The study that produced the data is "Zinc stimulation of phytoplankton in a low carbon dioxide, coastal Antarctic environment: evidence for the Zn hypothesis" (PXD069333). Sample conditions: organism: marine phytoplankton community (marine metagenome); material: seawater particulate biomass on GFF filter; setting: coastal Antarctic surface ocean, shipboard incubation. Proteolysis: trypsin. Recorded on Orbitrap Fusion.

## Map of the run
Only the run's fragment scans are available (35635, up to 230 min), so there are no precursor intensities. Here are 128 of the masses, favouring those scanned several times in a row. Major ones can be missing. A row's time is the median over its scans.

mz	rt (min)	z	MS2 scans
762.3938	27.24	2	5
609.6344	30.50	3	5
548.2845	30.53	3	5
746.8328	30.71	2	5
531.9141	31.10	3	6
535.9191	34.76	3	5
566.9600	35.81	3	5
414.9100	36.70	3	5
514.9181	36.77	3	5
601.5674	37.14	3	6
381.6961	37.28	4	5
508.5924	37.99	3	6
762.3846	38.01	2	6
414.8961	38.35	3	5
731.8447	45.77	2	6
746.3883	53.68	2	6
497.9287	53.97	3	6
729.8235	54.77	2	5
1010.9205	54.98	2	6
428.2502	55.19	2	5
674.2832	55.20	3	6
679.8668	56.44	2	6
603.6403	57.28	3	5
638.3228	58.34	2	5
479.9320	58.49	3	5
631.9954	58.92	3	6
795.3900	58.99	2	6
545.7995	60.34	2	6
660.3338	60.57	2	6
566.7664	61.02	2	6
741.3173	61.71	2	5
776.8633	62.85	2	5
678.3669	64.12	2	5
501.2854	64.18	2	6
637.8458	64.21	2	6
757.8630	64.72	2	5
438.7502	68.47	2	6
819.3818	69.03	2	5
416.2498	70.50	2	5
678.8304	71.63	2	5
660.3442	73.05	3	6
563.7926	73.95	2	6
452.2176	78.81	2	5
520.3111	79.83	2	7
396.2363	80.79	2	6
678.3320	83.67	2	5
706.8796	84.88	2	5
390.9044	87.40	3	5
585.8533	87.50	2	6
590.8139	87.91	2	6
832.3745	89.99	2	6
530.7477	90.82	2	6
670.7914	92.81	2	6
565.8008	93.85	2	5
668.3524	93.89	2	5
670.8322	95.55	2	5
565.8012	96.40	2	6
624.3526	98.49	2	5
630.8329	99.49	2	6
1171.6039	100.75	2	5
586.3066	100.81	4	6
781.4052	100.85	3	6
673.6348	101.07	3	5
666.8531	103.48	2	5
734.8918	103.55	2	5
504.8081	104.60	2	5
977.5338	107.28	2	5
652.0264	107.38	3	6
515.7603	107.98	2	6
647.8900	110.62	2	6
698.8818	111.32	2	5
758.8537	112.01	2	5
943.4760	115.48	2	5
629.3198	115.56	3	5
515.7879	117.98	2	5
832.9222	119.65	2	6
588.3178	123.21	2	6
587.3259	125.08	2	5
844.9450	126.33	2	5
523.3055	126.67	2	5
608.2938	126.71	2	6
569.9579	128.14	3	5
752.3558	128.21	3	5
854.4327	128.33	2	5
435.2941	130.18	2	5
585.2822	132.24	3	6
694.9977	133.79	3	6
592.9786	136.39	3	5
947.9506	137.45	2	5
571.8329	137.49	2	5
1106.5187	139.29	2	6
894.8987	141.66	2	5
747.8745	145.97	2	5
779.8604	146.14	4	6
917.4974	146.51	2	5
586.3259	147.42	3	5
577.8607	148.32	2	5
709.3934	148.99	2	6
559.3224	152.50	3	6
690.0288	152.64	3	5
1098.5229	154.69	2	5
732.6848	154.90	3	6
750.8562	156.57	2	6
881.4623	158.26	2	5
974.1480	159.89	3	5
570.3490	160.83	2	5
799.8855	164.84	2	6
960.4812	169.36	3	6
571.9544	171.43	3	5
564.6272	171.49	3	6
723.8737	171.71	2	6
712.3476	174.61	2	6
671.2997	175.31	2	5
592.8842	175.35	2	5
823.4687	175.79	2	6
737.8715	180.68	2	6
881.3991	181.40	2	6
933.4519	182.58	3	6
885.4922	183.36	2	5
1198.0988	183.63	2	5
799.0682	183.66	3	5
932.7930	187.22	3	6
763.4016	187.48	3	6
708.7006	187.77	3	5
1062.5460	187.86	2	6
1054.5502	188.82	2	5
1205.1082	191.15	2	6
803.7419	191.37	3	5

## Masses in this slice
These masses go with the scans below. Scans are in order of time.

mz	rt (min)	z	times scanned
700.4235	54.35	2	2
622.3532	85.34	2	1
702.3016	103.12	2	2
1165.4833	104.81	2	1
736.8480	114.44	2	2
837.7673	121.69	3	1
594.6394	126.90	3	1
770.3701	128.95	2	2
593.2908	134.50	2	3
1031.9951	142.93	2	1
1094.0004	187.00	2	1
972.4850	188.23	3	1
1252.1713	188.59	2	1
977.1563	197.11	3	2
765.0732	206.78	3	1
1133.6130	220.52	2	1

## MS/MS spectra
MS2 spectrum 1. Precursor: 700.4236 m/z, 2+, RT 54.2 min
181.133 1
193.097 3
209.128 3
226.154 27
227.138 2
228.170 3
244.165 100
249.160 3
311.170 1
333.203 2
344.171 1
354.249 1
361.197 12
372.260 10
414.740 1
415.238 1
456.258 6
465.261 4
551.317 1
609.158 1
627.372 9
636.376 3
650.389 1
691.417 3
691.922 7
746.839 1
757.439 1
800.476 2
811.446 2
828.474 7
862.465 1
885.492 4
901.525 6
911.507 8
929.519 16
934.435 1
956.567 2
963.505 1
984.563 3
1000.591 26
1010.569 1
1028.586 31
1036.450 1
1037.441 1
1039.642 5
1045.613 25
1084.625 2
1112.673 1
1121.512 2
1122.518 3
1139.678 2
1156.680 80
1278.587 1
Putative peptide: YGRPLLGATVKPK (confidence 98%)
Peak assignments:
m/z 244.17: y2
m/z 372.26: y3
m/z 757.44: b7
m/z 828.47: b8
m/z 414.74: b8 2+
m/z 929.52: b9
m/z 465.26: b9 2+
m/z 1028.59: b10
m/z 1156.68: b11
m/z 627.37: b12 2+
m/z 226.15: y2-H2O
m/z 227.14: y2-NH3
m/z 354.25: y3-H2O
m/z 811.45: b8-NH3
m/z 911.51: b9-H2O
m/z 456.26: b9-H2O 2+
m/z 1010.57: b10-H2O
m/z 193.10: a2
m/z 800.48: a8
m/z 901.53: a9
m/z 1000.59: a10
m/z 691.42: precursor-H2O 2+
m/z 228.17: internal VK
m/z 415.24: b8 2+ 13C

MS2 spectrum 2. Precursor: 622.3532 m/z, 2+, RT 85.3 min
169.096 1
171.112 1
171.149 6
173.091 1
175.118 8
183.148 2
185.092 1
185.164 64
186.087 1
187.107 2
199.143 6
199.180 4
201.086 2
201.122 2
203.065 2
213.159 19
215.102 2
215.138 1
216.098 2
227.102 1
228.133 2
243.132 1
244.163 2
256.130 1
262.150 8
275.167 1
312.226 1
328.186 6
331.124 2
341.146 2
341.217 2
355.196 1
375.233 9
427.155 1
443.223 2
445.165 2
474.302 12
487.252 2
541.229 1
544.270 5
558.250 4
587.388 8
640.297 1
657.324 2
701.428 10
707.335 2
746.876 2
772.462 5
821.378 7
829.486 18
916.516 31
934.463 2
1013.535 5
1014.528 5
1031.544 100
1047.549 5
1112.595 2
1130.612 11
Putative peptide: IVDSGANIVLSR (confidence 99%)
Peak assignments:
m/z 175.12: y1
m/z 262.15: y2
m/z 375.23: y3
m/z 474.30: y4
m/z 587.39: y5
m/z 701.43: y6
m/z 772.46: y7
m/z 829.49: y8
m/z 916.52: y9
m/z 1031.54: y10
m/z 1130.61: y11
m/z 213.16: b2
m/z 328.19: b3
m/z 657.32: b7
m/z 1013.54: y10-H2O
m/z 1112.60: y11-H2O
m/z 640.30: b7-NH3
m/z 185.16: a2
m/z 186.09: internal AN
m/z 187.11: internal VD-CO
m/z 201.12: internal LS
m/z 203.07: internal DS
m/z 215.10: internal VD
m/z 216.10: internal SGA
m/z 228.13: internal NI
m/z 331.12: internal DSGA
Likely interfering peptide: VVLINYGPDAGK [z=2] - b2 199.14, b3 312.23, y5 487.25, y6 544.27, y7 707.34, y8 821.38, y9 934.46, y10 1047.55

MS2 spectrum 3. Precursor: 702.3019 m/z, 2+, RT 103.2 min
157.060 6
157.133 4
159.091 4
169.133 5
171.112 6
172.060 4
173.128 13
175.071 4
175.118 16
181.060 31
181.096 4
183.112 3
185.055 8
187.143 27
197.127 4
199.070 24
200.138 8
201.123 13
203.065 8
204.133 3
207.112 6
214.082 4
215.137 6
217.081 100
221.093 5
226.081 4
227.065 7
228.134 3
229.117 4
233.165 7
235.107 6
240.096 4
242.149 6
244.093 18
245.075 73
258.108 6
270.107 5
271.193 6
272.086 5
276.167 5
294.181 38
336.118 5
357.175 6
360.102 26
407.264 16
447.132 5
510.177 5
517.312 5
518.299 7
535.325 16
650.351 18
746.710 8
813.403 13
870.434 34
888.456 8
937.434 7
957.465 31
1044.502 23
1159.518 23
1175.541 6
Putative peptide: DEDSSGYDQIFK (confidence 99%)
Peak assignments:
m/z 294.18: y2
m/z 407.26: y3
m/z 535.33: y4
m/z 650.35: y5
m/z 813.40: y6
m/z 870.43: y7
m/z 957.47: y8
m/z 1044.50: y9
m/z 1159.52: y10
m/z 245.08: b2
m/z 360.10: b3
m/z 447.13: b4
m/z 517.31: y4-H2O
m/z 518.30: y4-NH3
m/z 227.07: b2-H2O
m/z 217.08: a2
m/z 157.06: internal SS-H2O
m/z 175.07: internal SS
m/z 185.06: internal DS-H2O
m/z 203.07: internal DS
m/z 221.09: internal GY
m/z 242.15: internal QI
m/z 244.09: internal DQ
m/z 336.12: internal GYD
m/z 357.18: internal DQI

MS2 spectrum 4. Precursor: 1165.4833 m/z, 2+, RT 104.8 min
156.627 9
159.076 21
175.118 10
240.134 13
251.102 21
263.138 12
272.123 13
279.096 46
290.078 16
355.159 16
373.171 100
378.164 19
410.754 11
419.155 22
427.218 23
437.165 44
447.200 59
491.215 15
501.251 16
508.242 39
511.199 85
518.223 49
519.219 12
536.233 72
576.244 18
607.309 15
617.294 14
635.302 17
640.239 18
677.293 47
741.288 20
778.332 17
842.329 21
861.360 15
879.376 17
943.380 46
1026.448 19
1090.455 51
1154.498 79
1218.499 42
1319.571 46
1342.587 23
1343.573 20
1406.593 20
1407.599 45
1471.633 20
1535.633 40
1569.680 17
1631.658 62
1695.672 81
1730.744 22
Putative peptide: TGVDYVC[+57.0215]ESTGAFTTTEGC[+57.0215]M[+15.9949]K (confidence 99%)
Peak assignments:
m/z 511.20: y4
m/z 640.24: y5
m/z 741.29: y6
m/z 842.33: y7
m/z 943.38: y8
m/z 1090.46: y9
m/z 1218.50: y11
m/z 1319.57: y12
m/z 1406.59: y13
m/z 1535.63: y14
m/z 1695.67: y15
m/z 159.08: b2
m/z 373.17: b4
m/z 536.23: b5
m/z 635.30: b6
m/z 447.20: y4-CH4SO
m/z 576.24: y5-CH4SO
m/z 677.29: y6-CH4SO
m/z 1026.45: y9-CH4SO
m/z 1342.59: y13-CH4SO
m/z 1471.63: y14-CH4SO
m/z 1631.66: y15-CH4SO
m/z 240.13: b3-H2O
m/z 355.16: b4-H2O
m/z 518.22: b5-H2O
m/z 617.29: b6-H2O
m/z 508.24: a5
m/z 607.31: a6
m/z 251.10: internal DY-CO
m/z 263.14: internal YV
m/z 272.12: internal GVD
m/z 279.10: internal DY
m/z 290.08: internal C[+57.0215]E
m/z 378.16: internal VDY

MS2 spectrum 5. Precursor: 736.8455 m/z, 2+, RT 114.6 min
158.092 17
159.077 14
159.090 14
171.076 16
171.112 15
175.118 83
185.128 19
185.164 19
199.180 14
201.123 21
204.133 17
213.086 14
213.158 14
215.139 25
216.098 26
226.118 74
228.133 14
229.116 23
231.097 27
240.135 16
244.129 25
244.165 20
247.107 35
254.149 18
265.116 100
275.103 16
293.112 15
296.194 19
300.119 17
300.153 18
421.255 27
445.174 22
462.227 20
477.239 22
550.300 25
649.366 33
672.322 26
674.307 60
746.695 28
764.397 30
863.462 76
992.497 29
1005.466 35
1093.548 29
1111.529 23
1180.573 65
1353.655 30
Putative peptide: EYSTEVDVEFVR (confidence 99%)
Peak assignments:
m/z 175.12: y1
m/z 421.26: y3
m/z 550.30: y4
m/z 649.37: y5
m/z 764.40: y6
m/z 863.46: y7
m/z 992.50: y8
m/z 1093.55: y9
m/z 1180.57: y10
m/z 672.32: y11 2+
m/z 293.11: b2
m/z 158.09: y1-NH3
m/z 275.10: b2-H2O
m/z 265.12: a2
m/z 201.12: internal EV-CO
m/z 213.09: internal TE-H2O
m/z 229.12: internal EV
m/z 231.10: internal TE

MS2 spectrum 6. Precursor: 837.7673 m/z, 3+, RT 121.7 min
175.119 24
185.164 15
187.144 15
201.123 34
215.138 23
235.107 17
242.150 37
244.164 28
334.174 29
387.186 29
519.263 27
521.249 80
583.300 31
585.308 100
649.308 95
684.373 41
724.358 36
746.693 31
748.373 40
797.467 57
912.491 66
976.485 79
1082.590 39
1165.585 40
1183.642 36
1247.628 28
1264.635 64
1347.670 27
Putative peptide: IQVEHTVTEQVTGIDLVQAQM[+15.9949]R (confidence 90%)
Peak assignments:
m/z 175.12: y1
m/z 521.25: y4
m/z 649.31: y5
m/z 748.37: y6
m/z 976.49: y8
m/z 1247.63: y11
m/z 724.36: y19 3+
m/z 242.15: b2
m/z 519.26: b9 2+
m/z 1165.59: b10
m/z 583.30: b10 2+
m/z 1264.64: b11
m/z 585.31: y5-CH4SO
m/z 684.37: y6-CH4SO
m/z 912.49: y8-CH4SO
m/z 1082.59: y10-CH4SO
m/z 1183.64: y11-CH4SO
m/z 1347.67: b12-H2O
m/z 201.12: internal TV
m/z 387.19: internal TGID

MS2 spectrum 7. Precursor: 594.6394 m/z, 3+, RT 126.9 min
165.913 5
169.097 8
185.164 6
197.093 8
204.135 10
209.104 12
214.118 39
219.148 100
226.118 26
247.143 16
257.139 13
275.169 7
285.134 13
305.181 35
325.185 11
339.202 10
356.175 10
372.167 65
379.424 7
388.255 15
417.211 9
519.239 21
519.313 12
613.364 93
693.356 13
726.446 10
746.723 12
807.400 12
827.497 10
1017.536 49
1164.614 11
Putative peptide: FVYAHFPINC[+71.0371]TITGK (confidence 90%)
Peak assignments:
m/z 204.14: y2
m/z 305.18: y3
m/z 519.31: y5
m/z 693.36: y6
m/z 807.40: y7
m/z 1017.54: y9
m/z 1164.61: y10
m/z 247.14: b2
m/z 219.15: a2
m/z 325.19: internal PIN
m/z 372.17: internal YAH

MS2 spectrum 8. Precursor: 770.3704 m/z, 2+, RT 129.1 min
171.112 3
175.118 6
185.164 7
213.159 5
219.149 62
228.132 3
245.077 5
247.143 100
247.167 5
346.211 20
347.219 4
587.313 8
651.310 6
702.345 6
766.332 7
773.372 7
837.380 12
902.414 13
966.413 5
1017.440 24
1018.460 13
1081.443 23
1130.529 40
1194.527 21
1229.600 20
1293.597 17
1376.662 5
Putative peptide: MLVIDEADEM[+15.9949]LSR at M+2 (confidence 99%)
Peak assignments:
m/z 175.12: y1
m/z 651.31: y5
m/z 766.33: y6
m/z 837.38: y7
m/z 966.41: y8
m/z 1081.44: y9
m/z 1194.53: y10
m/z 1293.60: y11
m/z 587.31: y5-CH4SO
m/z 773.37: y7-CH4SO
m/z 902.41: y8-CH4SO
m/z 1017.44: y9-CH4SO
m/z 1130.53: y10-CH4SO
m/z 1229.60: y11-CH4SO

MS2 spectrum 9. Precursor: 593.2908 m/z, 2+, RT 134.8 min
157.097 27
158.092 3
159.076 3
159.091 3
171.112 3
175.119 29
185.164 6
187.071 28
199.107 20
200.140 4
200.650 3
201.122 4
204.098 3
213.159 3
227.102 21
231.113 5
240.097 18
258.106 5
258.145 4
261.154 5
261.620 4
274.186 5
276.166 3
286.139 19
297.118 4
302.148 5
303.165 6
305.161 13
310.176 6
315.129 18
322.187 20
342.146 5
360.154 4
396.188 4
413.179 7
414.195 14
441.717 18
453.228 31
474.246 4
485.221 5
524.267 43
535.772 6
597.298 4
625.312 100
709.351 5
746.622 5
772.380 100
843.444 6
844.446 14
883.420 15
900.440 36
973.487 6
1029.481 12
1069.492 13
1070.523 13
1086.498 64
Putative peptide: VADQFTAMFR (confidence 75%) / something unlisted (confidence 25%)
Peak assignments:
m/z 175.12: y1
m/z 322.19: y2
m/z 453.23: y3
m/z 524.27: y4
m/z 625.31: y5
m/z 772.38: y6
m/z 900.44: y7
m/z 1086.50: y9
m/z 171.11: b2
m/z 286.14: b3
m/z 414.20: b4
m/z 158.09: y1-NH3
m/z 305.16: y2-NH3
m/z 883.42: y7-NH3
m/z 441.72: y7-H2O 2+
m/z 396.19: b4-H2O
m/z 258.15: a3
m/z 159.08: internal AD-CO
m/z 187.07: internal AD
m/z 315.13: internal ADQ

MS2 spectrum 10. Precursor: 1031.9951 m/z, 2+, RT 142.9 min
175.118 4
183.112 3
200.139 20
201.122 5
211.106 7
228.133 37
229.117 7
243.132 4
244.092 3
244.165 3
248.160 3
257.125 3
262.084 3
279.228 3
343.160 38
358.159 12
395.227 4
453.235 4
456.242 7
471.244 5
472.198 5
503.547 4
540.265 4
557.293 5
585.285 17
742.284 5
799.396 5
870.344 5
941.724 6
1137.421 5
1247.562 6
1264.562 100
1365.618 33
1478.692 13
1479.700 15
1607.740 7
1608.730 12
Putative peptide: NLDLELTPEEEEQQFTK (confidence 99%)
Peak assignments:
m/z 248.16: y2
m/z 395.23: y3
m/z 1264.56: y10
m/z 1365.62: y11
m/z 1478.69: y12
m/z 1607.74: y13
m/z 228.13: b2
m/z 343.16: b3
m/z 456.24: b4
m/z 585.29: b5
m/z 211.11: b2-NH3
m/z 200.14: a2
m/z 557.29: a5
m/z 201.12: internal LD-CO
m/z 229.12: internal LD
m/z 243.13: internal LE
m/z 257.13: internal QQ
m/z 358.16: internal DLE
m/z 471.24: internal LDLE
m/z 742.28: internal PEEEEQ
m/z 1479.70: y12 13C
m/z 1608.73: y13 13C

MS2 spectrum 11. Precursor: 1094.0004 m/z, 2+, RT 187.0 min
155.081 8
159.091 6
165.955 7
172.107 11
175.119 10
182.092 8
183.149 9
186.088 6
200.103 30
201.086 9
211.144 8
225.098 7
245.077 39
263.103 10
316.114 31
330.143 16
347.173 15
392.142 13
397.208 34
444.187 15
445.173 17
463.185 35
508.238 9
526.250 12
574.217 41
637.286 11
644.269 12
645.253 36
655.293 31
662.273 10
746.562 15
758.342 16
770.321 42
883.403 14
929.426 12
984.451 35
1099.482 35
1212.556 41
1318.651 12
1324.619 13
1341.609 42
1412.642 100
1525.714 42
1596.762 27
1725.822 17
Putative peptide: QAFDEAIAELDTLDEESYK (confidence 99%)
Peak assignments:
m/z 397.21: y3
m/z 526.25: y4
m/z 655.29: y5
m/z 770.32: y6
m/z 883.40: y7
m/z 984.45: y8
m/z 1099.48: y9
m/z 1212.56: y10
m/z 1341.61: y11
m/z 1412.64: y12
m/z 1525.71: y13
m/z 1596.76: y14
m/z 200.10: b2
m/z 347.17: b3
m/z 662.27: b6
m/z 508.24: y4-H2O
m/z 637.29: y5-H2O
m/z 182.09: b2-H2O
m/z 330.14: b3-NH3
m/z 444.19: b4-H2O
m/z 445.17: b4-NH3
m/z 574.22: b5-NH3
m/z 644.27: b6-H2O
m/z 645.25: b6-NH3
m/z 758.34: b7-NH3
m/z 172.11: a2
m/z 201.09: internal EA
m/z 245.08: internal DE
m/z 263.10: internal FD
m/z 316.11: internal DEA
m/z 392.14: internal FDE
m/z 463.19: internal AFDE

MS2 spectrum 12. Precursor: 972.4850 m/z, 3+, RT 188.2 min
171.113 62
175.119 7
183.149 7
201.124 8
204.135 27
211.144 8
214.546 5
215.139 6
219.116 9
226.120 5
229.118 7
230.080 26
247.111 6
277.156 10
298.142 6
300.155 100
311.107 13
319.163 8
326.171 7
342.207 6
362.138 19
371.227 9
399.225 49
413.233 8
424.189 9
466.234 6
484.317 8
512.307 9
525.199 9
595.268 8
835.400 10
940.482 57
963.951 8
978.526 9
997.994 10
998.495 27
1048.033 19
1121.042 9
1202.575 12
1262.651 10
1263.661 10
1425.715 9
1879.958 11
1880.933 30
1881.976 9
Putative peptide: GIEVLYMIDPIDEYATQQLKEFDGK (confidence 90%)
Peak assignments:
m/z 204.14: y2
m/z 319.16: y3
m/z 466.23: y4
m/z 595.27: y5
m/z 298.14: y5 2+
m/z 1121.04: y19 2+
m/z 1202.58: y20 2+
m/z 171.11: b2
m/z 300.16: b3
m/z 399.23: b4
m/z 512.31: b5
m/z 371.23: a4
m/z 484.32: a5
m/z 183.15: internal PI-CO
m/z 201.12: internal EV-CO
m/z 211.14: internal PI
m/z 229.12: internal EV
m/z 277.16: internal LY
m/z 326.17: internal IDP

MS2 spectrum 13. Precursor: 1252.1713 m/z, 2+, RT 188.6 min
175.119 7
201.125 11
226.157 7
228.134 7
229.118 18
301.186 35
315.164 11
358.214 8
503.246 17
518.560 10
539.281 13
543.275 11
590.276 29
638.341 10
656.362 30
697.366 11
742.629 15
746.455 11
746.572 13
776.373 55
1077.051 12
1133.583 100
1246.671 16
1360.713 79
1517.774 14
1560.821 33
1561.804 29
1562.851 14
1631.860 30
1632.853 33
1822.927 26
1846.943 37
Putative peptide: VELSNLSQASINLPFISVSSDGPK at M+1 (confidence 90%)
Peak assignments:
m/z 301.19: y3
m/z 503.25: y5
m/z 590.28: y6
m/z 776.37: y8
m/z 1133.58: y11
m/z 1246.67: y12
m/z 1360.71: y13
m/z 1560.82: y15
m/z 1631.86: y16
m/z 1846.94: y18
m/z 229.12: b2
m/z 543.28: b5
m/z 656.36: b6
m/z 226.16: y2-H2O
m/z 638.34: b6-H2O
m/z 201.13: a2
m/z 228.13: internal NL
m/z 315.16: internal LSN
m/z 358.21: internal LPF
m/z 1632.85: y16 13C

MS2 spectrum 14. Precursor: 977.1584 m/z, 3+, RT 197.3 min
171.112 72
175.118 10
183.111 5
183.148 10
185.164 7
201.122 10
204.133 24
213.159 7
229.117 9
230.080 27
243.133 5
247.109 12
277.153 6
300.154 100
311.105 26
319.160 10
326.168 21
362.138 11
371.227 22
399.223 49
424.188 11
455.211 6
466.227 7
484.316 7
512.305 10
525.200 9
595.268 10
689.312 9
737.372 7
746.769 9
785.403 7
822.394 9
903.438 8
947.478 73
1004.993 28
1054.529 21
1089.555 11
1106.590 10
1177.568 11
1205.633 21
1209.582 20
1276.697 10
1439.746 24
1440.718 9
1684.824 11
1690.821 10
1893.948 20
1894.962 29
Putative peptide: GIEVLYMIDPIDEYATQQLK[+14.0157]EFDGK (confidence 35%) / something unlisted (confidence 65%)
Peak assignments:
m/z 204.13: y2
m/z 319.16: y3
m/z 466.23: y4
m/z 595.27: y5
m/z 737.37: y6
m/z 1106.59: y9
m/z 1209.58: y20 2+
m/z 171.11: b2
m/z 300.15: b3
m/z 399.22: b4
m/z 512.31: b5
m/z 1089.56: y9-NH3
m/z 371.23: a4
m/z 326.17: internal IDP
m/z 455.21: internal PIDE
m/z 689.31: internal PIDEYA

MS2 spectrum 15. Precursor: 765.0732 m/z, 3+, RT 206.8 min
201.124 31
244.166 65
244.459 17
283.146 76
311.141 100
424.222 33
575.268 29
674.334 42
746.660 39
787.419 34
Putative peptide: YFILPDSLNLDTLLVDDTPK at M+1 (confidence 90%)
Peak assignments:
m/z 244.17: y2
m/z 575.27: y5
m/z 674.33: y6
m/z 787.42: y7
m/z 311.14: b2
m/z 424.22: b3
m/z 283.15: a2
m/z 201.12: internal SL

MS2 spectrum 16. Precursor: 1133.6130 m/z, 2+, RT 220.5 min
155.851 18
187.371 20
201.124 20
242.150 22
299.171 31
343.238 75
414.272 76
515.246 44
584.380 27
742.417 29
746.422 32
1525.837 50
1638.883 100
Putative peptide: TDIQGIIDQLEEDLVGLAPVK (confidence 90%)
Peak assignments:
m/z 343.24: y3
m/z 414.27: y4
m/z 584.38: y6
m/z 1525.84: y14
m/z 1638.88: y15
m/z 515.25: b5
m/z 242.15: internal IQ
m/z 299.17: internal IQG

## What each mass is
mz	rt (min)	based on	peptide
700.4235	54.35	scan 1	YGRPLLGATVKPK
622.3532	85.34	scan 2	IVDSGANIVLSR
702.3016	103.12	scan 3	DEDSSGYDQIFK
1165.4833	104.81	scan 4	TGVDYVC[+57.0215]ESTGAFTTTEGC[+57.0215]M[+15.9949]K
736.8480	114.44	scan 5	EYSTEVDVEFVR
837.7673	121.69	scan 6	IQVEHTVTEQVTGIDLVQAQM[+15.9949]R
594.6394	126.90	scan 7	FVYAHFPINC[+71.0371]TITGK
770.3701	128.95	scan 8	MLVIDEADEM[+15.9949]LSR at M+2
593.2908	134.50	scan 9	VADQFTAMFR (uncertain)
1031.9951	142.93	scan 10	NLDLELTPEEEEQQFTK
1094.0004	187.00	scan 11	QAFDEAIAELDTLDEESYK
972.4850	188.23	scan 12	GIEVLYMIDPIDEYATQQLKEFDGK
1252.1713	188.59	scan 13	VELSNLSQASINLPFISVSSDGPK at M+1
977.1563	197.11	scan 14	GIEVLYMIDPIDEYATQQLK[+14.0157]EFDGK (only a guess)
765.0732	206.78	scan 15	YFILPDSLNLDTLLVDDTPK at M+1
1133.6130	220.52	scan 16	TDIQGIIDQLEEDLVGLAPVK